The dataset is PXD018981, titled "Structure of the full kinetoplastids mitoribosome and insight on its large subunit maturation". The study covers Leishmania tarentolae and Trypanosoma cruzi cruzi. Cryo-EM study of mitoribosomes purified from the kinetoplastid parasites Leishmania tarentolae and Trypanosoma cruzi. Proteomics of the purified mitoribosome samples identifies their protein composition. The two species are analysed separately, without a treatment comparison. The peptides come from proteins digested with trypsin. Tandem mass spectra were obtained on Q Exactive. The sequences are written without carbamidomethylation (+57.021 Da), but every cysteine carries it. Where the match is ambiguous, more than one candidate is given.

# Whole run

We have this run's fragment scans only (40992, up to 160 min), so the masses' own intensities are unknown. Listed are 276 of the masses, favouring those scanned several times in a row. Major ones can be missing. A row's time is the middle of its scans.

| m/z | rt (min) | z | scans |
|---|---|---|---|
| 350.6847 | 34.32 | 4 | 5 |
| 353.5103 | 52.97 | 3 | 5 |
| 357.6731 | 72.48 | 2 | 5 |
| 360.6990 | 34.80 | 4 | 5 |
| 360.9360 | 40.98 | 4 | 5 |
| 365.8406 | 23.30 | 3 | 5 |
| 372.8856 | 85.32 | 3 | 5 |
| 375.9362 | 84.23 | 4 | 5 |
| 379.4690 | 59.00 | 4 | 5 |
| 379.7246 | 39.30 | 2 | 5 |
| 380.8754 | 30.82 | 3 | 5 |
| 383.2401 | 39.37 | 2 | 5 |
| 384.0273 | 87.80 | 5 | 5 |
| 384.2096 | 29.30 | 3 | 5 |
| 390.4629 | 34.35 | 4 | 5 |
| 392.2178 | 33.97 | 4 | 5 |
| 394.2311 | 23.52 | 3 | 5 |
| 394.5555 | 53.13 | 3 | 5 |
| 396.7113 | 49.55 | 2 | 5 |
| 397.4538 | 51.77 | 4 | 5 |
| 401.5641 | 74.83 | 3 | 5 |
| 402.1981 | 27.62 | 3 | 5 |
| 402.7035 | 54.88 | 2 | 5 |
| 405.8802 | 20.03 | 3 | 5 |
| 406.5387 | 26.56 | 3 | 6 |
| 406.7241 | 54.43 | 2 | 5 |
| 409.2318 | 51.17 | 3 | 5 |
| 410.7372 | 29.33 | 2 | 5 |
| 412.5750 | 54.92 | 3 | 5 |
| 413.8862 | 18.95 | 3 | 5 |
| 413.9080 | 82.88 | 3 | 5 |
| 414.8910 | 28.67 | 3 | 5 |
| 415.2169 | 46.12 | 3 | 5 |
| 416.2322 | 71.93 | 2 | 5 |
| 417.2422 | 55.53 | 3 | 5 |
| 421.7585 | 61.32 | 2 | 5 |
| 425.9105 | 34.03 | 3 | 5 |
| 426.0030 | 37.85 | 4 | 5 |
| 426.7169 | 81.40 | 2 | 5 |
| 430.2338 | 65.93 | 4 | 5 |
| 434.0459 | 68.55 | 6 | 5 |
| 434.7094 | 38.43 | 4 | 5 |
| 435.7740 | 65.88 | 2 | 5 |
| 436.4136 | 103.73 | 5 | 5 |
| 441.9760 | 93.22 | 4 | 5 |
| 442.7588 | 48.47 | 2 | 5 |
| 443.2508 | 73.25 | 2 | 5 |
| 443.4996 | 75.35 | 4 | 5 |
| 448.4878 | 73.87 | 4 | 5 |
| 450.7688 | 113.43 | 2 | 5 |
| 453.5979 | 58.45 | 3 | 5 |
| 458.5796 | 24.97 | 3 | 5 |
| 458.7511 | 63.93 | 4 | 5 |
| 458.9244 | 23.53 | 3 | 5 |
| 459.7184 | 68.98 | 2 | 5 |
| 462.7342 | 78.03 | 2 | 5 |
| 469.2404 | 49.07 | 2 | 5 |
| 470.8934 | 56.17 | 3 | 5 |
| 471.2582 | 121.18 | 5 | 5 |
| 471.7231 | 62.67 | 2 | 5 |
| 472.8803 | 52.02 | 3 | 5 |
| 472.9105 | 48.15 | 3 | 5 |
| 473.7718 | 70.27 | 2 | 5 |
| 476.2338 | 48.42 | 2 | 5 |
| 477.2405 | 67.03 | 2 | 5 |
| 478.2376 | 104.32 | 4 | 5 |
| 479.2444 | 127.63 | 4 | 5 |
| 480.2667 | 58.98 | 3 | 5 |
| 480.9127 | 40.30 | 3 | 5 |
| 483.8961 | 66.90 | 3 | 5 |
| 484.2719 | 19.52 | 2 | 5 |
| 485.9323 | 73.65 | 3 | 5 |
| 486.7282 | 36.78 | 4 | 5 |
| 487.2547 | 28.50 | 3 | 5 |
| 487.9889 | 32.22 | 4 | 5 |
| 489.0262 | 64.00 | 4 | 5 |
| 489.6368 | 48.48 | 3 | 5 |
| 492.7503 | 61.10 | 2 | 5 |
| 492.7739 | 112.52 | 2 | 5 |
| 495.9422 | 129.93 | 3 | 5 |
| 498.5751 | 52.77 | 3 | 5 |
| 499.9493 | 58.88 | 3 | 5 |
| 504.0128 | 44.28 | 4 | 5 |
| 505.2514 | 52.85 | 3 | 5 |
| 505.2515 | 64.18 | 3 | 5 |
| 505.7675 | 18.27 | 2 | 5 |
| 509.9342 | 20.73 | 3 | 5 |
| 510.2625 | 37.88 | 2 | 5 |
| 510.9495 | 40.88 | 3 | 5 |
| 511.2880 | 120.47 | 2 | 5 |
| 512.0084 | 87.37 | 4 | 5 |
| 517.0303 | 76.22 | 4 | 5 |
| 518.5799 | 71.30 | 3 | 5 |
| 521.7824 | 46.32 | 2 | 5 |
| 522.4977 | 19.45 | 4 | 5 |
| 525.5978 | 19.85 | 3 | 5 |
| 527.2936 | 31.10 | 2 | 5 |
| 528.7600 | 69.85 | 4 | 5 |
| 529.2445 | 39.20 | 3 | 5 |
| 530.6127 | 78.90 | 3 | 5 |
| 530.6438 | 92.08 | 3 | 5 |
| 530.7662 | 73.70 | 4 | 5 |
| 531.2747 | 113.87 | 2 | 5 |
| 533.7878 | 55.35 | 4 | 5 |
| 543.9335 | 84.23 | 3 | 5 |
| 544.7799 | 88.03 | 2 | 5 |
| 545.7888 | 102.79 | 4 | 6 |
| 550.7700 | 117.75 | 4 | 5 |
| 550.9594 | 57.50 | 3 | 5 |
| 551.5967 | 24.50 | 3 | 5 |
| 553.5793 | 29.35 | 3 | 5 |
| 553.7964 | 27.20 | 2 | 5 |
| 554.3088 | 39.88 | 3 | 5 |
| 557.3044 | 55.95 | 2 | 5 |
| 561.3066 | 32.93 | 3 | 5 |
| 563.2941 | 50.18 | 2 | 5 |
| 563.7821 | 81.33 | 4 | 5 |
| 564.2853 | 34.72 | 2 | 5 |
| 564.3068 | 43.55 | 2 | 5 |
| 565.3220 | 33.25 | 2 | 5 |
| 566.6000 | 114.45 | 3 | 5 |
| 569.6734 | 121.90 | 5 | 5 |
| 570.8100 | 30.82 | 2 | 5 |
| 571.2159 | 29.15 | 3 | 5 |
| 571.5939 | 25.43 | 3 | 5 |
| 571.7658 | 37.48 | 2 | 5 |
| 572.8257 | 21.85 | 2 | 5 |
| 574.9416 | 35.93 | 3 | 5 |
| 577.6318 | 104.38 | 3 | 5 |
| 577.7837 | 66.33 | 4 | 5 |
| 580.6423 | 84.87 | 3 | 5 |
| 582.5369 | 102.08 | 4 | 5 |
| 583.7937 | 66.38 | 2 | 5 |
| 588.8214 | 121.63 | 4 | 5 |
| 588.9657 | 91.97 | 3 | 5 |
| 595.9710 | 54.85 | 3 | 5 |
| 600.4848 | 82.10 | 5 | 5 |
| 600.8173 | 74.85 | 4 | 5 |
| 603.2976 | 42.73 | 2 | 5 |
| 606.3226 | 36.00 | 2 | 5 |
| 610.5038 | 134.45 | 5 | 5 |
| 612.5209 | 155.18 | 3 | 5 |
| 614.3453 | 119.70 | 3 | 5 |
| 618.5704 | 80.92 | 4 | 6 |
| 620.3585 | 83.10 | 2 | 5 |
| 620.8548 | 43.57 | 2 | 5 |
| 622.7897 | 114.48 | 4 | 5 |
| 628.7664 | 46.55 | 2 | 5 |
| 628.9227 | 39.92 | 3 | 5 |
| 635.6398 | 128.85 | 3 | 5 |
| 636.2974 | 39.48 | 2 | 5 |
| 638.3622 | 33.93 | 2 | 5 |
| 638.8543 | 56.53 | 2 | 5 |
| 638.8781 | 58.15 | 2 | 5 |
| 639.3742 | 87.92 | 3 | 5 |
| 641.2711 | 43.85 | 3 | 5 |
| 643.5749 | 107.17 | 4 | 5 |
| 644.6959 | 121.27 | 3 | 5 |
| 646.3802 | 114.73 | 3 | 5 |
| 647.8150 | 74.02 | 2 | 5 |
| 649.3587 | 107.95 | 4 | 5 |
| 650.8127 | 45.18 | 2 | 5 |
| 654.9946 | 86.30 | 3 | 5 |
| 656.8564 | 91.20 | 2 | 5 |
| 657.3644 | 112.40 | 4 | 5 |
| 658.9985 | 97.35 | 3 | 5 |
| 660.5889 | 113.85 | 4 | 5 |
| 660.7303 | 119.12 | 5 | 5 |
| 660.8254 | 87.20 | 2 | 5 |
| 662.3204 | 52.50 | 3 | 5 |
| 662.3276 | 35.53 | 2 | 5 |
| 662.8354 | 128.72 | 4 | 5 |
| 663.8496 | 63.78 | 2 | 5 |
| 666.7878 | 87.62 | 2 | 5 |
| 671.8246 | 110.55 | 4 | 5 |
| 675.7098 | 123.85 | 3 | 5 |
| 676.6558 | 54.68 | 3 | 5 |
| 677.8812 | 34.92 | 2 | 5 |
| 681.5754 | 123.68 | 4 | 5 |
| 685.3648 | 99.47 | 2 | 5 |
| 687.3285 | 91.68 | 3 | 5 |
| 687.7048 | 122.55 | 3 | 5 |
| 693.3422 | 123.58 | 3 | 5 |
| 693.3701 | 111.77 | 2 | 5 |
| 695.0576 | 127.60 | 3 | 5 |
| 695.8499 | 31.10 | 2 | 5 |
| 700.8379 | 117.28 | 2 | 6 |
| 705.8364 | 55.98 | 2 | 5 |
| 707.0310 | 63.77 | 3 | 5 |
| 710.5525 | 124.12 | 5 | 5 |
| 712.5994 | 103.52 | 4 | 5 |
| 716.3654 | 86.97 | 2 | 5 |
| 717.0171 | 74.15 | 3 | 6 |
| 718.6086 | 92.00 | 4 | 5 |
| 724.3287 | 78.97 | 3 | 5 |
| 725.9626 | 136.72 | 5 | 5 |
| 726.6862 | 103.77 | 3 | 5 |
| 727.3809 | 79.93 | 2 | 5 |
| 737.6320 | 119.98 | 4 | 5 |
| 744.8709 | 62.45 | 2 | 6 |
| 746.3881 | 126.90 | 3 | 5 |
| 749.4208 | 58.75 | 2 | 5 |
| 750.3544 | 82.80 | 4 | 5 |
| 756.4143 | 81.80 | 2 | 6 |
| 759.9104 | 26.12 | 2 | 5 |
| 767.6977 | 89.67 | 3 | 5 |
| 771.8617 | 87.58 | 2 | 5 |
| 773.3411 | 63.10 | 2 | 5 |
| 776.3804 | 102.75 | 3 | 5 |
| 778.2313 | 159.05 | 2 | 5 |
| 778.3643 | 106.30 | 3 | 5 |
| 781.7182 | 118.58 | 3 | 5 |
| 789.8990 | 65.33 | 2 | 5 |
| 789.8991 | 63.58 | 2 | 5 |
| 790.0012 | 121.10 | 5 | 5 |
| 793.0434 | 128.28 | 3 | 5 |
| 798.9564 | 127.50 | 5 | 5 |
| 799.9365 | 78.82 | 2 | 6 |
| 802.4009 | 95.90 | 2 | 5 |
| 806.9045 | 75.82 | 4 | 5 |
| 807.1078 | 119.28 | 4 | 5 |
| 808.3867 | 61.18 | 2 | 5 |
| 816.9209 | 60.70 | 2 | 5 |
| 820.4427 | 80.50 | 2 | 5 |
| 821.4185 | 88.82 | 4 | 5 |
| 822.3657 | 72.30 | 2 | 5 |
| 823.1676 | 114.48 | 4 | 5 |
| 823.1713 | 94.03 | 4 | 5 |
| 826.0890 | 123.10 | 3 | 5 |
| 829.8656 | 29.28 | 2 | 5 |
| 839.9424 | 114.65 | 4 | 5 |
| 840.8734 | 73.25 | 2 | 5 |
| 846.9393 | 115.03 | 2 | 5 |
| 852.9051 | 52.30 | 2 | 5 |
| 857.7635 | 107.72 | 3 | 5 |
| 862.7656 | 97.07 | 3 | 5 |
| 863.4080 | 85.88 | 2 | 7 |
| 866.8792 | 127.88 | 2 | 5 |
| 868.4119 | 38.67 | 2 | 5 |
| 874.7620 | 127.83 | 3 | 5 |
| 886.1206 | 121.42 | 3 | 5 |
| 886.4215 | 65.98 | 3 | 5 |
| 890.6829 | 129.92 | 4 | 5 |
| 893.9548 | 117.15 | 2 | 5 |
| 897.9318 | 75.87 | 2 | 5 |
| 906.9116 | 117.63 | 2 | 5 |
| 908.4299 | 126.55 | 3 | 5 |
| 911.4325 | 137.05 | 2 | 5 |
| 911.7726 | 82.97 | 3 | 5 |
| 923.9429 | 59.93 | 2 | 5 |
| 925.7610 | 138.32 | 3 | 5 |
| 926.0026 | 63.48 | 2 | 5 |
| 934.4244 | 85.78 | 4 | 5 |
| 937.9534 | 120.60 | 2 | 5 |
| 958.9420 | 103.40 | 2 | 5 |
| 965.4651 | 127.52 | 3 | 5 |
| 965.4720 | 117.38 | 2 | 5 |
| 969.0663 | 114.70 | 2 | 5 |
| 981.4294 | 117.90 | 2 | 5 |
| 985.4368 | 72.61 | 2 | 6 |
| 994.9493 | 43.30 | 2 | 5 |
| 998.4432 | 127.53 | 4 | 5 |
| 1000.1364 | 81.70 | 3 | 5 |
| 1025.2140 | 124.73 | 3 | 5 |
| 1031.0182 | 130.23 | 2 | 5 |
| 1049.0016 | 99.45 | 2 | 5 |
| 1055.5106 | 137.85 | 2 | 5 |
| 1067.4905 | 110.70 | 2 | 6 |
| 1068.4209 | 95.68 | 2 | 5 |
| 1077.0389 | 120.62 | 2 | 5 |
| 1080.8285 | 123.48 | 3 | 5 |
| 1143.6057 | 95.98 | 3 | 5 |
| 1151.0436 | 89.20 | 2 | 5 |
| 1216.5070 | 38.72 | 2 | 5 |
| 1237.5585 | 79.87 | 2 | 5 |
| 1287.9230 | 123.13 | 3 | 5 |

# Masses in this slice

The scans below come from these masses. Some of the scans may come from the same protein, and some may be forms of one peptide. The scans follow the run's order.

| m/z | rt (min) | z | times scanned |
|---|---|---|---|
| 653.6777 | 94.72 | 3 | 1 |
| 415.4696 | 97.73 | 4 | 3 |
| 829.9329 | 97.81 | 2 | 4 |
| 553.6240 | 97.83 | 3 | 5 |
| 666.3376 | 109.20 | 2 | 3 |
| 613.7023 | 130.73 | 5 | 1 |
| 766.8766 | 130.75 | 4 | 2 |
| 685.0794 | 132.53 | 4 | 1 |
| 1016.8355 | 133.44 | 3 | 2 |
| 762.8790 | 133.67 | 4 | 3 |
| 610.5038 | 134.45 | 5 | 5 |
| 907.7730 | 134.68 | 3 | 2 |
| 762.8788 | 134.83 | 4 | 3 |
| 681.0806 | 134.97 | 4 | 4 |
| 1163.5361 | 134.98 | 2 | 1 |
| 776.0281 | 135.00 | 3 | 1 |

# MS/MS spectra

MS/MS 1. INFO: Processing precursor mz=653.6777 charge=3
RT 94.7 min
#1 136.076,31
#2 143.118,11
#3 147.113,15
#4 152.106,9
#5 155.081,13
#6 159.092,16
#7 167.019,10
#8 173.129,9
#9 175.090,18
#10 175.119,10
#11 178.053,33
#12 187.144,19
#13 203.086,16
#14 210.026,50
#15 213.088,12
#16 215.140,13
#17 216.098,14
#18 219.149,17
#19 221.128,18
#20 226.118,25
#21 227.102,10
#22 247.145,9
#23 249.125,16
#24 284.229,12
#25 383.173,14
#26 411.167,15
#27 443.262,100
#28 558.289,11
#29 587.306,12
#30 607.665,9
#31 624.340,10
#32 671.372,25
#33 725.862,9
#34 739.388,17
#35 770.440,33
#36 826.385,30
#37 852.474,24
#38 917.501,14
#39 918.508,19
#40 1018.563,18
Possible identities:
  QQRPDSNITFVIDPQAK selected as M+2, confident, 99%
From: RESC1/2 CYTH-like domain-containing protein (LtaPh_3329700, A0A640KR83)
Assigned peaks:
#1 136.076,31 n/a
#2 143.118,11 n/a
#3 147.113,15 y1
#4 152.106,9 n/a
#5 155.081,13 n/a
#6 159.092,16 n/a
#7 167.019,10 n/a
#8 173.129,9 n/a
#9 175.090,18 n/a
#10 175.119,10 n/a
#11 178.053,33 n/a
#12 187.144,19 n/a
#13 203.086,16 n/a
#14 210.026,50 n/a
#15 213.088,12 n/a
#16 215.140,13 n/a
#17 216.098,14 n/a
#18 219.149,17 n/a
#19 221.128,18 n/a
#20 226.118,25 n/a
#21 227.102,10 n/a
#22 247.145,9 n/a
#23 249.125,16 n/a
#24 284.229,12 n/a
#25 383.173,14 n/a
#26 411.167,15 n/a
#27 443.262,100 y4
#28 558.289,11 y5
#29 587.306,12 n/a
#30 607.665,9 n/a
#31 624.340,10 n/a
#32 671.372,25 y6
#33 725.862,9 n/a
#34 739.388,17 n/a
#35 770.440,33 y7
#36 826.385,30 b7
#37 852.474,24 n/a
#38 917.501,14 y8
#39 918.508,19 y8 13C
#40 1018.563,18 y9

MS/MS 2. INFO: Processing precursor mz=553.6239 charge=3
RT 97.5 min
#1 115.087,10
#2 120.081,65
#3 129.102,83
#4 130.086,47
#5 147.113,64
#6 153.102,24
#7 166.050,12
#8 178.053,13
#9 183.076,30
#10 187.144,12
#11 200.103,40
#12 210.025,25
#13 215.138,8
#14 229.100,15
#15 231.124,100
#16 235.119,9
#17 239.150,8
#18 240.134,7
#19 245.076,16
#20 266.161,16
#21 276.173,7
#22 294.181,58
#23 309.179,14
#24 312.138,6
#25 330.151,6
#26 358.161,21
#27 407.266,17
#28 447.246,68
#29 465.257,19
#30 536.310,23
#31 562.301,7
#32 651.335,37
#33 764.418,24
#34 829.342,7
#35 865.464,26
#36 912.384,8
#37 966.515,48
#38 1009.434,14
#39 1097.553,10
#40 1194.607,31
Possible identities:
  AQKHPMTTLDELFK, confident, 99%
From: pyruvate dehydrogenase (acetyl-transferring) (LtaPh_1813400, A0A640KF87)
Assigned peaks:
#1 115.087,10 n/a
#2 120.081,65 immonium F
#3 129.102,83 y1-H2O
#4 130.086,47 y1-NH3
#5 147.113,64 y1
#6 153.102,24 n/a
#7 166.050,12 n/a
#8 178.053,13 n/a
#9 183.076,30 b2-NH3
#10 187.144,12 internal TL-CO
#11 200.103,40 b2
#12 210.025,25 n/a
#13 215.138,8 internal TL
#14 229.100,15 internal PM
#15 231.124,100 n/a
#16 235.119,9 internal HP
#17 239.150,8 n/a
#18 240.134,7 n/a
#19 245.076,16 internal DE
#20 266.161,16 internal KH
#21 276.173,7 y2-H2O
#22 294.181,58 y2
#23 309.179,14 n/a
#24 312.138,6 internal PMT-H2O
#25 330.151,6 internal PMT
#26 358.161,21 internal LDE
#27 407.266,17 y3
#28 447.246,68 b4-H2O
#29 465.257,19 b4
#30 536.310,23 y4
#31 562.301,7 n/a
#32 651.335,37 y5
#33 764.418,24 y6
#34 829.342,7 n/a
#35 865.464,26 y7
#36 912.384,8 n/a
#37 966.515,48 y8
#38 1009.434,14 n/a
#39 1097.553,10 y9
#40 1194.607,31 y10

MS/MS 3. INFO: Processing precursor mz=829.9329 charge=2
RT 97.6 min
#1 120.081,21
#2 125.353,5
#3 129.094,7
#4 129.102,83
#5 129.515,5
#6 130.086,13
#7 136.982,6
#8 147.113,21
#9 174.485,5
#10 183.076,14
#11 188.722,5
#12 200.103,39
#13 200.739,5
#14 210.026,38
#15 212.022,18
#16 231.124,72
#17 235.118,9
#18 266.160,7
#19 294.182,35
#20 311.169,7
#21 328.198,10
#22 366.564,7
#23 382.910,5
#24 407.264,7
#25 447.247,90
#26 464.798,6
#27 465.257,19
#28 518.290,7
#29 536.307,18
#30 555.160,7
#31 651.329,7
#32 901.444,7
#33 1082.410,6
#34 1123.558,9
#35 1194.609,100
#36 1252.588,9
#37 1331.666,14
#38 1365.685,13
The same neutral mass as scan 2, at another charge and at about the same time. The peaks in common include scan 2's b2, b4, y1, y2, y3, y4, y5 and y10.
Possible identities:
  AQKHPMTTLDELFK, confident, 99%
From: pyruvate dehydrogenase (acetyl-transferring) (LtaPh_1813400, A0A640KF87)
Assigned peaks:
#1 120.081,21 immonium F
#2 125.353,5 n/a
#3 129.094,7 n/a
#4 129.102,83 y1-H2O
#5 129.515,5 n/a
#6 130.086,13 y1-NH3
#7 136.982,6 n/a
#8 147.113,21 y1
#9 174.485,5 n/a
#10 183.076,14 b2-NH3
#11 188.722,5 n/a
#12 200.103,39 b2
#13 200.739,5 n/a
#14 210.026,38 n/a
#15 212.022,18 n/a
#16 231.124,72 n/a
#17 235.118,9 internal HP
#18 266.160,7 internal KH
#19 294.182,35 y2
#20 311.169,7 b3-NH3
#21 328.198,10 b3
#22 366.564,7 n/a
#23 382.910,5 n/a
#24 407.264,7 y3
#25 447.247,90 b4-H2O
#26 464.798,6 n/a
#27 465.257,19 b4
#28 518.290,7 n/a
#29 536.307,18 y4
#30 555.160,7 n/a
#31 651.329,7 y5
#32 901.444,7 n/a
#33 1082.410,6 n/a
#34 1123.558,9 b10
#35 1194.609,100 y10
#36 1252.588,9 b11
#37 1331.666,14 y11
#38 1365.685,13 b12

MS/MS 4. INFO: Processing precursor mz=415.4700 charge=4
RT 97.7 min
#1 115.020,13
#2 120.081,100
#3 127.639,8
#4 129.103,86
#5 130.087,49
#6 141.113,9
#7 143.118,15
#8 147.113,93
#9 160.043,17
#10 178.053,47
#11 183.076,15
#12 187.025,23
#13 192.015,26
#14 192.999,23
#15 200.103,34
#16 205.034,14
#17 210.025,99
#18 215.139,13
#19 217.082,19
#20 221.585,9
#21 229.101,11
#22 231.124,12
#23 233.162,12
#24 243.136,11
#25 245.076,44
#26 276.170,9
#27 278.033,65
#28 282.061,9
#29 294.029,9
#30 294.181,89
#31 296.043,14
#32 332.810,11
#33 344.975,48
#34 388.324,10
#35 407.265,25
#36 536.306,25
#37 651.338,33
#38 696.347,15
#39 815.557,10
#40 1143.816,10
Same neutral mass as scan 3, in a different charge state and at about the same time. Recurring here: that scan's b2, y1, y2, y3, y4 and y5.
Possible identities:
  AQKHPMTTLDELFK, fairly confident, 90%
From: pyruvate dehydrogenase (acetyl-transferring) (LtaPh_1813400, A0A640KF87)
Assigned peaks:
#1 115.020,13 n/a
#2 120.081,100 immonium F
#3 127.639,8 n/a
#4 129.103,86 y1-H2O
#5 130.087,49 y1-NH3
#6 141.113,9 n/a
#7 143.118,15 n/a
#8 147.113,93 y1
#9 160.043,17 n/a
#10 178.053,47 n/a
#11 183.076,15 b2-NH3
#12 187.025,23 n/a
#13 192.015,26 n/a
#14 192.999,23 n/a
#15 200.103,34 b2
#16 205.034,14 n/a
#17 210.025,99 n/a
#18 215.139,13 n/a
#19 217.082,19 n/a
#20 221.585,9 n/a
#21 229.101,11 n/a
#22 231.124,12 n/a
#23 233.162,12 n/a
#24 243.136,11 n/a
#25 245.076,44 n/a
#26 276.170,9 y2-H2O
#27 278.033,65 n/a
#28 282.061,9 n/a
#29 294.029,9 n/a
#30 294.181,89 y2
#31 296.043,14 n/a
#32 332.810,11 n/a
#33 344.975,48 n/a
#34 388.324,10 n/a
#35 407.265,25 y3
#36 536.306,25 y4
#37 651.338,33 y5
#38 696.347,15 n/a
#39 815.557,10 n/a
#40 1143.816,10 n/a

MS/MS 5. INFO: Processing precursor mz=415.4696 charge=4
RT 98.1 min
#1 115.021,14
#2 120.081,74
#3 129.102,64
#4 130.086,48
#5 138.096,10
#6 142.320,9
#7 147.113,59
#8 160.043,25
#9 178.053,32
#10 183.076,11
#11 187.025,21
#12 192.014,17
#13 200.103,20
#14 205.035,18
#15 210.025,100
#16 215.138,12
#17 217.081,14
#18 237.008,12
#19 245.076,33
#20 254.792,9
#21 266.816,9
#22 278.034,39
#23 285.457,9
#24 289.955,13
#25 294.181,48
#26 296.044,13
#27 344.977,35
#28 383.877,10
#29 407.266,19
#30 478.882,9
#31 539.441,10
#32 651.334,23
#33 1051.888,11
The same neutral mass as scan 2, in a different charge state. The peaks in common include scan 2's b2, y1, y2, y3 and y5.
Possible identities:
  AQKHPMTTLDELFK, fairly confident, 90%
From: pyruvate dehydrogenase (acetyl-transferring) (LtaPh_1813400, A0A640KF87)
Assigned peaks:
#1 115.021,14 n/a
#2 120.081,74 immonium F
#3 129.102,64 y1-H2O
#4 130.086,48 y1-NH3
#5 138.096,10 n/a
#6 142.320,9 n/a
#7 147.113,59 y1
#8 160.043,25 n/a
#9 178.053,32 n/a
#10 183.076,11 b2-NH3
#11 187.025,21 n/a
#12 192.014,17 n/a
#13 200.103,20 b2
#14 205.035,18 n/a
#15 210.025,100 n/a
#16 215.138,12 n/a
#17 217.081,14 n/a
#18 237.008,12 n/a
#19 245.076,33 n/a
#20 254.792,9 n/a
#21 266.816,9 n/a
#22 278.034,39 n/a
#23 285.457,9 n/a
#24 289.955,13 n/a
#25 294.181,48 y2
#26 296.044,13 n/a
#27 344.977,35 n/a
#28 383.877,10 n/a
#29 407.266,19 y3
#30 478.882,9 n/a
#31 539.441,10 n/a
#32 651.334,23 y5
#33 1051.888,11 n/a

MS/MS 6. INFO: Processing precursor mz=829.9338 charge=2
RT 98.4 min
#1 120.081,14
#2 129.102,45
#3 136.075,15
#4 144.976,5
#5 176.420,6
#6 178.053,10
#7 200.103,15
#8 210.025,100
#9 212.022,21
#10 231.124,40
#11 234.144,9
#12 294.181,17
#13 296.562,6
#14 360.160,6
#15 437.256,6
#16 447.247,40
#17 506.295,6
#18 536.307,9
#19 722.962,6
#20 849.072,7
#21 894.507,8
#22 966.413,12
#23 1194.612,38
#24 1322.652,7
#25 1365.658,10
Same precursor as scan 3. The peaks in common include that scan's b2, y2, y4 and y10.
Possible identities:
  AQKHPMTTLDELFK, fairly confident, 90%
From: pyruvate dehydrogenase (acetyl-transferring) (LtaPh_1813400, A0A640KF87)
Assigned peaks:
#1 120.081,14 immonium F
#2 129.102,45 y1-H2O
#3 136.075,15 n/a
#4 144.976,5 n/a
#5 176.420,6 n/a
#6 178.053,10 n/a
#7 200.103,15 b2
#8 210.025,100 n/a
#9 212.022,21 n/a
#10 231.124,40 n/a
#11 234.144,9 n/a
#12 294.181,17 y2
#13 296.562,6 n/a
#14 360.160,6 n/a
#15 437.256,6 n/a
#16 447.247,40 b4-H2O
#17 506.295,6 n/a
#18 536.307,9 y4
#19 722.962,6 n/a
#20 849.072,7 n/a
#21 894.507,8 n/a
#22 966.413,12 n/a
#23 1194.612,38 y10
#24 1322.652,7 n/a
#25 1365.658,10 n/a

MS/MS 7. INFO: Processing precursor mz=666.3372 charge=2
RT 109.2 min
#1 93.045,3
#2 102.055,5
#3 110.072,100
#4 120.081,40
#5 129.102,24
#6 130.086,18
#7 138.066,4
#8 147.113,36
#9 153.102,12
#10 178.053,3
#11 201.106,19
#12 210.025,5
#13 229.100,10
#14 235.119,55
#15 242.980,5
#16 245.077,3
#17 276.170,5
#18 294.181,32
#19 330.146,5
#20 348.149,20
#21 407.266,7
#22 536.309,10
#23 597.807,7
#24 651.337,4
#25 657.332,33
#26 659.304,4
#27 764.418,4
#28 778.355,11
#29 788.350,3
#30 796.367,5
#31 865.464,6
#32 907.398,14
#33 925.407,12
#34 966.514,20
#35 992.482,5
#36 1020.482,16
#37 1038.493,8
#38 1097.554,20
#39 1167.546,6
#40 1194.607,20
Relative to scan 5, the neutral mass is about 327.19 Da lighter. Shared peaks include that scan's y1, y2, y3 and y5.
Possible identities:
  HPMTTLDELFK, confident, 99%
From: pyruvate dehydrogenase (acetyl-transferring) (LtaPh_1813400, A0A640KF87)
Assigned peaks:
#1 93.045,3 n/a
#2 102.055,5 immonium E
#3 110.072,100 immonium H
#4 120.081,40 immonium F
#5 129.102,24 y1-H2O
#6 130.086,18 y1-NH3
#7 138.066,4 n/a
#8 147.113,36 y1
#9 153.102,12 n/a
#10 178.053,3 n/a
#11 201.106,19 internal PM-CO
#12 210.025,5 n/a
#13 229.100,10 internal PM
#14 235.119,55 b2
#15 242.980,5 n/a
#16 245.077,3 internal DE
#17 276.170,5 y2-H2O
#18 294.181,32 y2
#19 330.146,5 internal PMT
#20 348.149,20 b3-H2O
#21 407.266,7 y3
#22 536.309,10 y4
#23 597.807,7 y10++
#24 651.337,4 y5
#25 657.332,33 precursor-H2O++
#26 659.304,4 internal PMTTLD
#27 764.418,4 y6
#28 778.355,11 b7-H2O
#29 788.350,3 n/a
#30 796.367,5 b7
#31 865.464,6 y7
#32 907.398,14 b8-H2O
#33 925.407,12 b8
#34 966.514,20 y8
#35 992.482,5 n/a
#36 1020.482,16 b9-H2O
#37 1038.493,8 b9
#38 1097.554,20 y9
#39 1167.546,6 b10-H2O
#40 1194.607,20 y10

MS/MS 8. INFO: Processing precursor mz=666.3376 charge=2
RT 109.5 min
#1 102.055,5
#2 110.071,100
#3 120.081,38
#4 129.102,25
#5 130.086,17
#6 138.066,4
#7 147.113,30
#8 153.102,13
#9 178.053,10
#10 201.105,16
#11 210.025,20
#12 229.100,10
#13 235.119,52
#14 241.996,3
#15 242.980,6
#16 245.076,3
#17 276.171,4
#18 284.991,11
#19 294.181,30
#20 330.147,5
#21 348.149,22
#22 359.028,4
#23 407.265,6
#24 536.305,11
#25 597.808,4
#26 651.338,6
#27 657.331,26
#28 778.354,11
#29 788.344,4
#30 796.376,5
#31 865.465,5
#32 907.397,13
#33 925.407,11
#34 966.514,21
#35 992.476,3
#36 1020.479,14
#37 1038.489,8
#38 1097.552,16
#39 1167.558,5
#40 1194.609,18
The same precursor as scan 7 and at about the same time. Recurring here: scan 7's y3, y4, y5, y7, y8, y9, y10 and y10++.
Possible identities:
  HPMTTLDELFK, confident, 99%
From: pyruvate dehydrogenase (acetyl-transferring) (LtaPh_1813400, A0A640KF87)
Assigned peaks:
#1 102.055,5 immonium E
#2 110.071,100 immonium H
#3 120.081,38 immonium F
#4 129.102,25 y1-H2O
#5 130.086,17 y1-NH3
#6 138.066,4 n/a
#7 147.113,30 y1
#8 153.102,13 n/a
#9 178.053,10 n/a
#10 201.105,16 internal PM-CO
#11 210.025,20 n/a
#12 229.100,10 internal PM
#13 235.119,52 b2
#14 241.996,3 n/a
#15 242.980,6 n/a
#16 245.076,3 internal DE
#17 276.171,4 y2-H2O
#18 284.991,11 n/a
#19 294.181,30 y2
#20 330.147,5 internal PMT
#21 348.149,22 b3-H2O
#22 359.028,4 n/a
#23 407.265,6 y3
#24 536.305,11 y4
#25 597.808,4 y10++
#26 651.338,6 y5
#27 657.331,26 precursor-H2O++
#28 778.354,11 b7-H2O
#29 788.344,4 n/a
#30 796.376,5 n/a
#31 865.465,5 y7
#32 907.397,13 b8-H2O
#33 925.407,11 b8
#34 966.514,21 y8
#35 992.476,3 n/a
#36 1020.479,14 b9-H2O
#37 1038.489,8 b9
#38 1097.552,16 y9
#39 1167.558,5 b10-H2O
#40 1194.609,18 y10

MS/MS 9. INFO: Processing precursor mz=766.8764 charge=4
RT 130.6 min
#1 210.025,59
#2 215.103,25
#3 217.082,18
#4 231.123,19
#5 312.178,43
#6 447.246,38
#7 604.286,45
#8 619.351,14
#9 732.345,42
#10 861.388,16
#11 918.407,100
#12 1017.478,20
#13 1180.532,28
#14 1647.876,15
Possible identities:
  AQKHPM(ox)TTLDELFKDIYVGEQYEHR, fairly confident, 90%
From: pyruvate dehydrogenase (acetyl-transferring) (LtaPh_1813400, A0A640KF87)
Assigned peaks:
#1 210.025,59 n/a
#2 215.103,25 n/a
#3 217.082,18 n/a
#4 231.123,19 n/a
#5 312.178,43 y2
#6 447.246,38 b4-H2O
#7 604.286,45 y4
#8 619.351,14 n/a
#9 732.345,42 y5
#10 861.388,16 y6
#11 918.407,100 y7
#12 1017.478,20 y8
#13 1180.532,28 y9
#14 1647.876,15 n/a

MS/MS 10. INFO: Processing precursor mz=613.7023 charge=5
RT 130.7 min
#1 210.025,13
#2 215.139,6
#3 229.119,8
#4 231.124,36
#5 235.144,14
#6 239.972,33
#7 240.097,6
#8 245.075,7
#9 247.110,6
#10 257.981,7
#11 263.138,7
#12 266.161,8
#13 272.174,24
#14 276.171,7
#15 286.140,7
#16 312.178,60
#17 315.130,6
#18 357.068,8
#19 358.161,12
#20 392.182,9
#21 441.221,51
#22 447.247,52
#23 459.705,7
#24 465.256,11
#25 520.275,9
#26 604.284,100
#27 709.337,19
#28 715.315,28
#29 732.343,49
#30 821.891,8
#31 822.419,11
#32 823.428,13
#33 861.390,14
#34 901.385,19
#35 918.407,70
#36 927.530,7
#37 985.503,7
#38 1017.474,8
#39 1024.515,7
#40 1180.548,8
The same neutral mass as scan 9, at another charge and at about the same time. Recurring here: scan 9's y2, y4, y5, y6, y7, y8 and y9.
Possible identities:
  AQKHPM(ox)TTLDELFKDIYVGEQYEHR, fairly confident, 90%
From: pyruvate dehydrogenase (acetyl-transferring) (LtaPh_1813400, A0A640KF87)
Assigned peaks:
#1 210.025,13 n/a
#2 215.139,6 internal TL
#3 229.119,8 internal LD
#4 231.124,36 n/a
#5 235.144,14 internal YV-CO
#6 239.972,33 n/a
#7 240.097,6 n/a
#8 245.075,7 internal DE
#9 247.110,6 n/a
#10 257.981,7 n/a
#11 263.138,7 internal YV
#12 266.161,8 internal KH
#13 272.174,24 n/a
#14 276.171,7 internal FK
#15 286.140,7 internal VGE
#16 312.178,60 y2
#17 315.130,6 internal GEQ
#18 357.068,8 n/a
#19 358.161,12 y5-NH3++
#20 392.182,9 internal DIY
#21 441.221,51 y3
#22 447.247,52 b4-H2O
#23 459.705,7 y7++
#24 465.256,11 b4
#25 520.275,9 internal KDIY
#26 604.284,100 y4
#27 709.337,19 n/a
#28 715.315,28 y5-NH3
#29 732.343,49 y5
#30 821.891,8 n/a
#31 822.419,11 n/a
#32 823.428,13 n/a
#33 861.390,14 y6
#34 901.385,19 y7-NH3
#35 918.407,70 y7
#36 927.530,7 n/a
#37 985.503,7 n/a
#38 1017.474,8 y8
#39 1024.515,7 b9
#40 1180.548,8 y9

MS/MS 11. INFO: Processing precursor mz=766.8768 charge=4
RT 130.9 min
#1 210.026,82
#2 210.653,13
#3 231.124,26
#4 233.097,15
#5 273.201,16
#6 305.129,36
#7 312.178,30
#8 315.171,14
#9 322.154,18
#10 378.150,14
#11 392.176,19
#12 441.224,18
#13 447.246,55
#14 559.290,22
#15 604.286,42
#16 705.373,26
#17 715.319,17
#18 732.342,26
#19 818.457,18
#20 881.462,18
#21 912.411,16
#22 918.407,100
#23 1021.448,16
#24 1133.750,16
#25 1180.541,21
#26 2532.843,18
The same precursor as scan 9 and at about the same time. Recurring here: scan 9's y2, y4, y5, y7 and y9.
Possible identities:
  AQKHPM(ox)TTLDELFKDIYVGEQYEHR, fairly confident, 90%
From: pyruvate dehydrogenase (acetyl-transferring) (LtaPh_1813400, A0A640KF87)
Assigned peaks:
#1 210.026,82 n/a
#2 210.653,13 n/a
#3 231.124,26 n/a
#4 233.097,15 n/a
#5 273.201,16 n/a
#6 305.129,36 n/a
#7 312.178,30 y2
#8 315.171,14 n/a
#9 322.154,18 n/a
#10 378.150,14 n/a
#11 392.176,19 n/a
#12 441.224,18 y3
#13 447.246,55 b4-H2O
#14 559.290,22 n/a
#15 604.286,42 y4
#16 705.373,26 n/a
#17 715.319,17 y5-NH3
#18 732.342,26 y5
#19 818.457,18 n/a
#20 881.462,18 n/a
#21 912.411,16 n/a
#22 918.407,100 y7
#23 1021.448,16 n/a
#24 1133.750,16 n/a
#25 1180.541,21 y9
#26 2532.843,18 n/a

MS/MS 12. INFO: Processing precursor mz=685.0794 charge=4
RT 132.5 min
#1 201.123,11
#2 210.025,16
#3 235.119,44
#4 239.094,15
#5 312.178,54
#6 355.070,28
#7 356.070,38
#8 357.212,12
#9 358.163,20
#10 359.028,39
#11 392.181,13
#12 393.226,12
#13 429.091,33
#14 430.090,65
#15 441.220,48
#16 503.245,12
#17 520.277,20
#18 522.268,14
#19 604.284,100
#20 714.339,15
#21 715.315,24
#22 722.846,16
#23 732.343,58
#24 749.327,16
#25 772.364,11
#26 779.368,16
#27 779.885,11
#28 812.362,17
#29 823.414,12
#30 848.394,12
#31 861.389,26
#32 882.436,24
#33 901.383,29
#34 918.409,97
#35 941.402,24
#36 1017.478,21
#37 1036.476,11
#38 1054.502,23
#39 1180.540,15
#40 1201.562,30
Relative to scan 10, the neutral mass is about 327.19 Da lighter. Recurring here: scan 10's y2, y3, y4, y5, y6, y7, y8 and y9.
Possible identities:
  HPM(ox)TTLDELFKDIYVGEQYEHR, confident, 99%
From: pyruvate dehydrogenase (acetyl-transferring) (LtaPh_1813400, A0A640KF87)
Assigned peaks:
#1 201.123,11 n/a
#2 210.025,16 n/a
#3 235.119,44 b2
#4 239.094,15 n/a
#5 312.178,54 y2
#6 355.070,28 n/a
#7 356.070,38 n/a
#8 357.212,12 internal KDI
#9 358.163,20 y5-NH3++
#10 359.028,39 n/a
#11 392.181,13 internal DIY
#12 393.226,12 n/a
#13 429.091,33 n/a
#14 430.090,65 n/a
#15 441.220,48 y3
#16 503.245,12 n/a
#17 520.277,20 internal KDIY
#18 522.268,14 n/a
#19 604.284,100 y4
#20 714.339,15 y5-H2O
#21 715.315,24 y5-NH3
#22 722.846,16 b12++
#23 732.343,58 y5
#24 749.327,16 n/a
#25 772.364,11 n/a
#26 779.368,16 n/a
#27 779.885,11 n/a
#28 812.362,17 b7
#29 823.414,12 n/a
#30 848.394,12 n/a
#31 861.389,26 y6
#32 882.436,24 n/a
#33 901.383,29 y7-NH3
#34 918.409,97 y7
#35 941.402,24 b8
#36 1017.478,21 y8
#37 1036.476,11 b9-H2O
#38 1054.502,23 n/a
#39 1180.540,15 y9
#40 1201.562,30 b10

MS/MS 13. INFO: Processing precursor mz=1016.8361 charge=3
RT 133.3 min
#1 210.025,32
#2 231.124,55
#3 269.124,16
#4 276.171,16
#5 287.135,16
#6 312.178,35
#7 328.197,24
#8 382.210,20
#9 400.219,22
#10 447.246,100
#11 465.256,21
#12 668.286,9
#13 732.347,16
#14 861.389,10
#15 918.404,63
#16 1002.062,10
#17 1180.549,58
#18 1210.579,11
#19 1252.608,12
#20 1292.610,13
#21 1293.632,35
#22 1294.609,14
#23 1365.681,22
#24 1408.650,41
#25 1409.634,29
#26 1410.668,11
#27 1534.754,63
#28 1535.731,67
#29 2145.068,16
Relative to scan 10, this peptide measures about 15.99 Da lighter. The peaks in common include that scan's b4, y2, y5, y6, y7 and y9.
Possible identities:
  AQKHPMTTLDELFKDIYVGEQYEHR, fairly confident, 90%
From: pyruvate dehydrogenase (acetyl-transferring) (LtaPh_1813400, A0A640KF87)
Assigned peaks:
#1 210.025,32 n/a
#2 231.124,55 n/a
#3 269.124,16 n/a
#4 276.171,16 internal FK
#5 287.135,16 n/a
#6 312.178,35 y2
#7 328.197,24 b3
#8 382.210,20 n/a
#9 400.219,22 n/a
#10 447.246,100 b4-H2O
#11 465.256,21 b4
#12 668.286,9 n/a
#13 732.347,16 y5
#14 861.389,10 y6
#15 918.404,63 y7
#16 1002.062,10 n/a
#17 1180.549,58 y9
#18 1210.579,11 n/a
#19 1252.608,12 b11
#20 1292.610,13 y21++
#21 1293.632,35 y10
#22 1294.609,14 n/a
#23 1365.681,22 b12
#24 1408.650,41 y11
#25 1409.634,29 n/a
#26 1410.668,11 n/a
#27 1534.754,63 n/a
#28 1535.731,67 n/a
#29 2145.068,16 n/a

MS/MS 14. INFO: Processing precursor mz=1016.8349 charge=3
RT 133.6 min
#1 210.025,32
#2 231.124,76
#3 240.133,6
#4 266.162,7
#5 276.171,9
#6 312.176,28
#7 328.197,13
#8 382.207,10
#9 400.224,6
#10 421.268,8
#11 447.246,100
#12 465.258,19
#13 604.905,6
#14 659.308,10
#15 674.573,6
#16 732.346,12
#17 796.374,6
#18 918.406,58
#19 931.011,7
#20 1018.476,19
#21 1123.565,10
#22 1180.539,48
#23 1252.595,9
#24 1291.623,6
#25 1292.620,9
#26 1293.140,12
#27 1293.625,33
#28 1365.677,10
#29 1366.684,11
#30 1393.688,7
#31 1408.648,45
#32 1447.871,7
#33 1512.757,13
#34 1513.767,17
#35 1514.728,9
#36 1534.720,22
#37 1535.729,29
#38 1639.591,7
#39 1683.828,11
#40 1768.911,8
The same precursor as scan 13 and at about the same time. The peaks in common include that scan's b12, y2, y5, y7, y9, y10, y11 and y21++.
Possible identities:
  AQKHPMTTLDELFKDIYVGEQYEHR, confident, 99%
From: pyruvate dehydrogenase (acetyl-transferring) (LtaPh_1813400, A0A640KF87)
Assigned peaks:
#1 210.025,32 n/a
#2 231.124,76 n/a
#3 240.133,6 n/a
#4 266.162,7 internal KH
#5 276.171,9 internal FK
#6 312.176,28 y2
#7 328.197,13 b3
#8 382.207,10 n/a
#9 400.224,6 n/a
#10 421.268,8 n/a
#11 447.246,100 b4-H2O
#12 465.258,19 b4
#13 604.905,6 n/a
#14 659.308,10 internal PMTTLD
#15 674.573,6 n/a
#16 732.346,12 y5
#17 796.374,6 n/a
#18 918.406,58 y7
#19 931.011,7 n/a
#20 1018.476,19 n/a
#21 1123.565,10 b10
#22 1180.539,48 y9
#23 1252.595,9 b11
#24 1291.623,6 n/a
#25 1292.620,9 y21++
#26 1293.140,12 n/a
#27 1293.625,33 y10
#28 1365.677,10 b12
#29 1366.684,11 b12 13C
#30 1393.688,7 n/a
#31 1408.648,45 y11
#32 1447.871,7 n/a
#33 1512.757,13 b13
#34 1513.767,17 b13 13C
#35 1514.728,9 n/a
#36 1534.720,22 n/a
#37 1535.729,29 n/a
#38 1639.591,7 n/a
#39 1683.828,11 y13
#40 1768.911,8 n/a

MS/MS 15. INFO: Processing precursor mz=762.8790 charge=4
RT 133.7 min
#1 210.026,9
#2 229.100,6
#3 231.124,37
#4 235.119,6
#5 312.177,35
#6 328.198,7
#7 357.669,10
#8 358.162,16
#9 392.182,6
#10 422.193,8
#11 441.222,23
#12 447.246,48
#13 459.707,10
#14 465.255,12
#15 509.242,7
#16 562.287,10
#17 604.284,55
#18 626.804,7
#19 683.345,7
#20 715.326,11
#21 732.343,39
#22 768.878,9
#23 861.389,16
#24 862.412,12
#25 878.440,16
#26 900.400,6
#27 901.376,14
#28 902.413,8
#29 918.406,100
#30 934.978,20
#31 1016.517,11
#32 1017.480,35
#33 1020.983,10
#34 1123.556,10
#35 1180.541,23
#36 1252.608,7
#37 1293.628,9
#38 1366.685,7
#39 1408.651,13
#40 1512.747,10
Same neutral mass as scan 13, in a different charge state and at about the same time. Recurring here: that scan's b11, y2, y5, y6, y7, y9, y10 and y11.
Possible identities:
  AQKHPMTTLDELFKDIYVGEQYEHR, confident, 99%
From: pyruvate dehydrogenase (acetyl-transferring) (LtaPh_1813400, A0A640KF87)
Assigned peaks:
#1 210.026,9 n/a
#2 229.100,6 internal PM
#3 231.124,37 n/a
#4 235.119,6 internal HP
#5 312.177,35 y2
#6 328.198,7 b3
#7 357.669,10 y5-H2O++
#8 358.162,16 y5-NH3++
#9 392.182,6 internal DIY
#10 422.193,8 y6-H2O++
#11 441.222,23 y3
#12 447.246,48 b4-H2O
#13 459.707,10 y7++
#14 465.255,12 b4
#15 509.242,7 y8++
#16 562.287,10 b10++
#17 604.284,55 y4
#18 626.804,7 b11++
#19 683.345,7 b12++
#20 715.326,11 y5-NH3
#21 732.343,39 y5
#22 768.878,9 y12++
#23 861.389,16 y6
#24 862.412,12 n/a
#25 878.440,16 b15++
#26 900.400,6 y7-H2O
#27 901.376,14 y7-NH3
#28 902.413,8 n/a
#29 918.406,100 y7
#30 934.978,20 b16++
#31 1016.517,11 b17++
#32 1017.480,35 y8
#33 1020.983,10 y16++
#34 1123.556,10 b10
#35 1180.541,23 y9
#36 1252.608,7 b11
#37 1293.628,9 y10
#38 1366.685,7 n/a
#39 1408.651,13 y11
#40 1512.747,10 b13

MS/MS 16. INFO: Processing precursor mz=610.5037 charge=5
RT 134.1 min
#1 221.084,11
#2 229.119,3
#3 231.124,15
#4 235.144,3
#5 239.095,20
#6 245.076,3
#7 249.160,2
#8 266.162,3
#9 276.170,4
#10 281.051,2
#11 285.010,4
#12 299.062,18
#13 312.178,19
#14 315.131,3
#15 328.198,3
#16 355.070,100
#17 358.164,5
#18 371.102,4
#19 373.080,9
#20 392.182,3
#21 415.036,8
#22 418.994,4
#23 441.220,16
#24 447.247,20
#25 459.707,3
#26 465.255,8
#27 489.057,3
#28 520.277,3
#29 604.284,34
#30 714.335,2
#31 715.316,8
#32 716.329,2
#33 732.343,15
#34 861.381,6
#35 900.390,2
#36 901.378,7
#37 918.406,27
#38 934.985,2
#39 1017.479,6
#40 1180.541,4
The same neutral mass as scan 14, in a different charge state and at about the same time. The peaks in common include scan 14's b3, b4, y2, y5, y7 and y9.
Possible identities:
  AQKHPMTTLDELFKDIYVGEQYEHR, fairly confident, 90%
From: pyruvate dehydrogenase (acetyl-transferring) (LtaPh_1813400, A0A640KF87)
Assigned peaks:
#1 221.084,11 n/a
#2 229.119,3 internal LD
#3 231.124,15 n/a
#4 235.144,3 n/a
#5 239.095,20 n/a
#6 245.076,3 internal DE
#7 249.160,2 n/a
#8 266.162,3 internal KH
#9 276.170,4 internal FK
#10 281.051,2 n/a
#11 285.010,4 n/a
#12 299.062,18 n/a
#13 312.178,19 y2
#14 315.131,3 internal GEQ
#15 328.198,3 b3
#16 355.070,100 n/a
#17 358.164,5 y5-NH3++
#18 371.102,4 n/a
#19 373.080,9 n/a
#20 392.182,3 internal DIY
#21 415.036,8 n/a
#22 418.994,4 n/a
#23 441.220,16 y3
#24 447.247,20 b4-H2O
#25 459.707,3 y7++
#26 465.255,8 b4
#27 489.057,3 n/a
#28 520.277,3 internal KDIY
#29 604.284,34 y4
#30 714.335,2 y5-H2O
#31 715.316,8 y5-NH3
#32 716.329,2 n/a
#33 732.343,15 y5
#34 861.381,6 y6
#35 900.390,2 y7-H2O
#36 901.378,7 y7-NH3
#37 918.406,27 y7
#38 934.985,2 b16++
#39 1017.479,6 y8
#40 1180.541,4 y9

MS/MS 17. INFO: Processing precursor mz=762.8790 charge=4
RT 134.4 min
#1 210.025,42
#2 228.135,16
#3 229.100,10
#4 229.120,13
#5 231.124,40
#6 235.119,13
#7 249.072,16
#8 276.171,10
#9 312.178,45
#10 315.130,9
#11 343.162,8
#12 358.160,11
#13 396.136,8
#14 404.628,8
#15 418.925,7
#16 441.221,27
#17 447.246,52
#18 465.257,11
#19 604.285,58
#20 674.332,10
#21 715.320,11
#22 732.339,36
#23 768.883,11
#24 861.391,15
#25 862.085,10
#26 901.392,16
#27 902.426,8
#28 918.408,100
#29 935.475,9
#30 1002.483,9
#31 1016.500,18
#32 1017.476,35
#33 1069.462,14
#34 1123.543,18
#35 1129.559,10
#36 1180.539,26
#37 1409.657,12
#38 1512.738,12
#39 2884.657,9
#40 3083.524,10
Same precursor as scan 15. The peaks in common include that scan's y3, y4, y5, y6, y7, y8, y9 and y12++.
Possible identities:
  AQKHPMTTLDELFKDIYVGEQYEHR, fairly confident, 90%
From: pyruvate dehydrogenase (acetyl-transferring) (LtaPh_1813400, A0A640KF87)
Assigned peaks:
#1 210.025,42 n/a
#2 228.135,16 n/a
#3 229.100,10 internal PM
#4 229.120,13 internal LD
#5 231.124,40 n/a
#6 235.119,13 internal HP
#7 249.072,16 n/a
#8 276.171,10 internal FK
#9 312.178,45 y2
#10 315.130,9 internal GEQ
#11 343.162,8 n/a
#12 358.160,11 y5-NH3++
#13 396.136,8 n/a
#14 404.628,8 n/a
#15 418.925,7 n/a
#16 441.221,27 y3
#17 447.246,52 b4-H2O
#18 465.257,11 b4
#19 604.285,58 y4
#20 674.332,10 n/a
#21 715.320,11 y5-NH3
#22 732.339,36 y5
#23 768.883,11 y12++
#24 861.391,15 y6
#25 862.085,10 y21+++
#26 901.392,16 n/a
#27 902.426,8 n/a
#28 918.408,100 y7
#29 935.475,9 n/a
#30 1002.483,9 n/a
#31 1016.500,18 n/a
#32 1017.476,35 y8
#33 1069.462,14 n/a
#34 1123.543,18 n/a
#35 1129.559,10 n/a
#36 1180.539,26 y9
#37 1409.657,12 n/a
#38 1512.738,12 b13
#39 2884.657,9 n/a
#40 3083.524,10 n/a

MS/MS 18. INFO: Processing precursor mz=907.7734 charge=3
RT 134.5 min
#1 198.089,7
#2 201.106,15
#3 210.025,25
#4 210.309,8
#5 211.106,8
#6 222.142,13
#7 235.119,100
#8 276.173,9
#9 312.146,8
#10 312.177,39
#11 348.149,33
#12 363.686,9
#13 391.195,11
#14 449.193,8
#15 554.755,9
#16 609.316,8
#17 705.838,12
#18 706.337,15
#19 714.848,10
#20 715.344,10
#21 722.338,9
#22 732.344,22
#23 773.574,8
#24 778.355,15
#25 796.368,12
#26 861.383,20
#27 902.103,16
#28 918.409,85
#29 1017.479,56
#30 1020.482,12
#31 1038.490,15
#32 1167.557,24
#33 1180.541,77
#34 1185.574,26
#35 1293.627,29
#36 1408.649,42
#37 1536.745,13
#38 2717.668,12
Compared with scan 12, this peptide measures about 15.99 Da lighter. Recurring here: scan 12's b2, y2, y5, y6, y7, y8 and y9. Moved by the same mass, divided by the ion's charge: that scan's b7 to 796.37, b10 to 1185.57, b12++ to 714.85.
Possible identities:
  HPMTTLDELFKDIYVGEQYEHR, confident, 99%
From: pyruvate dehydrogenase (acetyl-transferring) (LtaPh_1813400, A0A640KF87)
Assigned peaks:
#1 198.089,7 n/a
#2 201.106,15 n/a
#3 210.025,25 n/a
#4 210.309,8 n/a
#5 211.106,8 n/a
#6 222.142,13 n/a
#7 235.119,100 b2
#8 276.173,9 internal FK
#9 312.146,8 n/a
#10 312.177,39 y2
#11 348.149,33 b3-H2O
#12 363.686,9 n/a
#13 391.195,11 n/a
#14 449.193,8 b4-H2O
#15 554.755,9 n/a
#16 609.316,8 n/a
#17 705.838,12 b12-H2O++
#18 706.337,15 b12-NH3++
#19 714.848,10 b12++
#20 715.344,10 b12++ 13C
#21 722.338,9 n/a
#22 732.344,22 y5
#23 773.574,8 n/a
#24 778.355,15 b7-H2O
#25 796.368,12 b7
#26 861.383,20 y6
#27 902.103,16 precursor-NH3+++
#28 918.409,85 y7
#29 1017.479,56 y8
#30 1020.482,12 b9-H2O
#31 1038.490,15 b9
#32 1167.557,24 b10-H2O
#33 1180.541,77 y9
#34 1185.574,26 b10
#35 1293.627,29 y10
#36 1408.649,42 y11
#37 1536.745,13 y12
#38 2717.668,12 n/a

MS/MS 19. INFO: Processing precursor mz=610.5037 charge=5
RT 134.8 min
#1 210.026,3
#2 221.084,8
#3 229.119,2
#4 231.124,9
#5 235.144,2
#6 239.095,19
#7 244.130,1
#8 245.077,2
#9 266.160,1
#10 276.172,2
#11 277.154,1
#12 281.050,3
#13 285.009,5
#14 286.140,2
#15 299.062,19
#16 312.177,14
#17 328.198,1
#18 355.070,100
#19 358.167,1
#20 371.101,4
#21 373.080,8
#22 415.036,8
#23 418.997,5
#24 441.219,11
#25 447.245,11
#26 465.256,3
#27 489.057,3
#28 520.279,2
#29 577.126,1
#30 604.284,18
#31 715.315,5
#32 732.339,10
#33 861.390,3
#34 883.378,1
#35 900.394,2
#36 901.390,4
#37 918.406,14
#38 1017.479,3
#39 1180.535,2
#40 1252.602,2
The same precursor as scan 16. Shared peaks include scan 16's y2, y3, y4, y5, y6, y7, y8 and y9.
Possible identities:
  AQKHPMTTLDELFKDIYVGEQYEHR, fairly confident, 90%
From: pyruvate dehydrogenase (acetyl-transferring) (LtaPh_1813400, A0A640KF87)
Assigned peaks:
#1 210.026,3 n/a
#2 221.084,8 n/a
#3 229.119,2 n/a
#4 231.124,9 n/a
#5 235.144,2 n/a
#6 239.095,19 n/a
#7 244.130,1 n/a
#8 245.077,2 n/a
#9 266.160,1 n/a
#10 276.172,2 n/a
#11 277.154,1 n/a
#12 281.050,3 n/a
#13 285.009,5 n/a
#14 286.140,2 internal VGE
#15 299.062,19 n/a
#16 312.177,14 y2
#17 328.198,1 b3
#18 355.070,100 n/a
#19 358.167,1 n/a
#20 371.101,4 n/a
#21 373.080,8 n/a
#22 415.036,8 n/a
#23 418.997,5 n/a
#24 441.219,11 y3
#25 447.245,11 b4-H2O
#26 465.256,3 b4
#27 489.057,3 n/a
#28 520.279,2 internal KDIY
#29 577.126,1 n/a
#30 604.284,18 y4
#31 715.315,5 y5-NH3
#32 732.339,10 y5
#33 861.390,3 y6
#34 883.378,1 n/a
#35 900.394,2 y7-H2O
#36 901.390,4 n/a
#37 918.406,14 y7
#38 1017.479,3 y8
#39 1180.535,2 y9
#40 1252.602,2 b11

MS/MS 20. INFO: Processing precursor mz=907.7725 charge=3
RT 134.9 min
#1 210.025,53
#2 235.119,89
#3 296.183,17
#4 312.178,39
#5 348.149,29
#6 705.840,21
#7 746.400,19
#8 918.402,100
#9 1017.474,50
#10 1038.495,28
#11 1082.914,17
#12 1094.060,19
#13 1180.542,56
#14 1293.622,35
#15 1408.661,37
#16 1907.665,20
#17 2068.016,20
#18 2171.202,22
Same precursor as scan 18 and at about the same time. Recurring here: scan 18's b2, b9, y2, y7, y8, y9, y10 and y11.
Possible identities:
  HPMTTLDELFKDIYVGEQYEHR, fairly confident, 90%
From: pyruvate dehydrogenase (acetyl-transferring) (LtaPh_1813400, A0A640KF87)
Assigned peaks:
#1 210.025,53 n/a
#2 235.119,89 b2
#3 296.183,17 n/a
#4 312.178,39 y2
#5 348.149,29 b3-H2O
#6 705.840,21 b12-H2O++
#7 746.400,19 n/a
#8 918.402,100 y7
#9 1017.474,50 y8
#10 1038.495,28 b9
#11 1082.914,17 n/a
#12 1094.060,19 n/a
#13 1180.542,56 y9
#14 1293.622,35 y10
#15 1408.661,37 y11
#16 1907.665,20 n/a
#17 2068.016,20 n/a
#18 2171.202,22 n/a

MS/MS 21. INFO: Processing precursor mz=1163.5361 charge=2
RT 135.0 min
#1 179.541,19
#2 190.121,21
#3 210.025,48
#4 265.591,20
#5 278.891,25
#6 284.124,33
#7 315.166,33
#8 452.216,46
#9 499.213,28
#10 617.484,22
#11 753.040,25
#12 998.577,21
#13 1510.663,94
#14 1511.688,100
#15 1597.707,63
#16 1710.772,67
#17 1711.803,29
Possible identities:
  DSVQSVLSPDLGEVLYCCER, tentative, 60%
From: RESC1/2 CYTH-like domain-containing protein (LtaPh_3329700, A0A640KR83), if the peptide is right
Assigned peaks:
#1 179.541,19 n/a
#2 190.121,21 n/a
#3 210.025,48 n/a
#4 265.591,20 n/a
#5 278.891,25 n/a
#6 284.124,33 b3-H2O
#7 315.166,33 internal SVQ
#8 452.216,46 n/a
#9 499.213,28 b5-H2O
#10 617.484,22 n/a
#11 753.040,25 n/a
#12 998.577,21 n/a
#13 1510.663,94 y12
#14 1511.688,100 n/a
#15 1597.707,63 y13
#16 1710.772,67 y14
#17 1711.803,29 n/a

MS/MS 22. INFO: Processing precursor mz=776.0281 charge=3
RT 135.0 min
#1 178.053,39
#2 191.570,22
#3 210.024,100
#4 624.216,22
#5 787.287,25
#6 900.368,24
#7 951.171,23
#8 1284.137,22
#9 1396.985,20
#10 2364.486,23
Possible identities:
  DSVQSVLSPDLGEVLYCCER, tentative, 60%
From: RESC1/2 CYTH-like domain-containing protein (LtaPh_3329700, A0A640KR83), if the peptide is right
Assigned peaks:
#1 178.053,39 n/a
#2 191.570,22 n/a
#3 210.024,100 n/a
#4 624.216,22 y4
#5 787.287,25 y5
#6 900.368,24 y6
#7 951.171,23 n/a
#8 1284.137,22 n/a
#9 1396.985,20 n/a
#10 2364.486,23 n/a

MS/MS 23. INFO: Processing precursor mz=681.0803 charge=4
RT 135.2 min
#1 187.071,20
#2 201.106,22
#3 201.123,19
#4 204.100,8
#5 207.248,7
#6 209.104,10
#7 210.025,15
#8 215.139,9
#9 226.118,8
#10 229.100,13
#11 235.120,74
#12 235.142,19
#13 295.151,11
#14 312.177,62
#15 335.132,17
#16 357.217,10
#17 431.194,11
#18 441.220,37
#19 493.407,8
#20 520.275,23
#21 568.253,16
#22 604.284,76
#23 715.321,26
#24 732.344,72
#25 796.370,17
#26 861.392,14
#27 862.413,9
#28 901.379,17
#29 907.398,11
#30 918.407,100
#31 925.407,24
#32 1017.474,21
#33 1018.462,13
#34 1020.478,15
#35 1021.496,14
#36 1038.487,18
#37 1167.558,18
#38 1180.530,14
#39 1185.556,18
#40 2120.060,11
The same neutral mass as scan 20, at another charge and at about the same time. The peaks in common include that scan's b2, b9, y2, y7, y8 and y9.
Possible identities:
  HPMTTLDELFKDIYVGEQYEHR, confident, 99%
From: pyruvate dehydrogenase (acetyl-transferring) (LtaPh_1813400, A0A640KF87)
Assigned peaks:
#1 187.071,20 internal GE
#2 201.106,22 internal PM-CO
#3 201.123,19 n/a
#4 204.100,8 n/a
#5 207.248,7 n/a
#6 209.104,10 n/a
#7 210.025,15 n/a
#8 215.139,9 internal TL
#9 226.118,8 n/a
#10 229.100,13 internal PM
#11 235.120,74 b2
#12 235.142,19 n/a
#13 295.151,11 y2-NH3
#14 312.177,62 y2
#15 335.132,17 n/a
#16 357.217,10 n/a
#17 431.194,11 y6++
#18 441.220,37 y3
#19 493.407,8 n/a
#20 520.275,23 internal KDIY
#21 568.253,16 b5
#22 604.284,76 y4
#23 715.321,26 y5-NH3
#24 732.344,72 y5
#25 796.370,17 b7
#26 861.392,14 y6
#27 862.413,9 n/a
#28 901.379,17 y7-NH3
#29 907.398,11 b8-H2O
#30 918.407,100 y7
#31 925.407,24 b8
#32 1017.474,21 y8
#33 1018.462,13 n/a
#34 1020.478,15 b9-H2O
#35 1021.496,14 n/a
#36 1038.487,18 b9
#37 1167.558,18 b10-H2O
#38 1180.530,14 y9
#39 1185.556,18 b10
#40 2120.060,11 n/a

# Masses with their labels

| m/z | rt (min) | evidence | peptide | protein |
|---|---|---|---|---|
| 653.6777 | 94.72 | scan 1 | QQRPDSNITFVIDPQAK selected as M+2 | RESC1/2 CYTH-like domain-containing protein (A0A640KR83) |
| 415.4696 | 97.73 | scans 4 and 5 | AQKHPMTTLDELFK | pyruvate dehydrogenase (acetyl-transferring) (A0A640KF87) |
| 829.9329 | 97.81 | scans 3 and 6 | AQKHPMTTLDELFK | pyruvate dehydrogenase (acetyl-transferring) (A0A640KF87) |
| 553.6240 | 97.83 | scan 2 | AQKHPMTTLDELFK | pyruvate dehydrogenase (acetyl-transferring) (A0A640KF87) |
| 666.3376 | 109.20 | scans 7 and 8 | HPMTTLDELFK | pyruvate dehydrogenase (acetyl-transferring) (A0A640KF87) |
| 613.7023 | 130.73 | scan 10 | AQKHPM(ox)TTLDELFKDIYVGEQYEHR | pyruvate dehydrogenase (acetyl-transferring) (A0A640KF87) |
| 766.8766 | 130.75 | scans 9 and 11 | AQKHPM(ox)TTLDELFKDIYVGEQYEHR | pyruvate dehydrogenase (acetyl-transferring) (A0A640KF87) |
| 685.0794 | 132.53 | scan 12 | HPM(ox)TTLDELFKDIYVGEQYEHR | pyruvate dehydrogenase (acetyl-transferring) (A0A640KF87) |
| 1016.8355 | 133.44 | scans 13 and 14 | AQKHPMTTLDELFKDIYVGEQYEHR | pyruvate dehydrogenase (acetyl-transferring) (A0A640KF87) |
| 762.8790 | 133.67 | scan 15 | AQKHPMTTLDELFKDIYVGEQYEHR | pyruvate dehydrogenase (acetyl-transferring) (A0A640KF87) |
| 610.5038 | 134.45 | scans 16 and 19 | AQKHPMTTLDELFKDIYVGEQYEHR | pyruvate dehydrogenase (acetyl-transferring) (A0A640KF87) |
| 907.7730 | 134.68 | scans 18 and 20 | HPMTTLDELFKDIYVGEQYEHR | pyruvate dehydrogenase (acetyl-transferring) (A0A640KF87) |
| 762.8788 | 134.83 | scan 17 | AQKHPMTTLDELFKDIYVGEQYEHR | pyruvate dehydrogenase (acetyl-transferring) (A0A640KF87) |
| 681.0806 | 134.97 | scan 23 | HPMTTLDELFKDIYVGEQYEHR | pyruvate dehydrogenase (acetyl-transferring) (A0A640KF87) |
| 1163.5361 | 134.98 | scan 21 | DSVQSVLSPDLGEVLYCCER (uncertain) | RESC1/2 CYTH-like domain-containing protein (A0A640KR83), if the peptide is right |
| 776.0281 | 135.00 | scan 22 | DSVQSVLSPDLGEVLYCCER (uncertain) | RESC1/2 CYTH-like domain-containing protein (A0A640KR83), if the peptide is right |

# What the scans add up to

- Scans 2, 3, 4, 5, 6, 7, 8, 9, 10, 11, 12, 13, 14, 15, 16, 17, 18, 19, 20 and 23: 4 peptides of pyruvate dehydrogenase (acetyl-transferring) (LtaPh_1813400, A0A640KF87). These scans cover residues 344-368 of its 378 residues.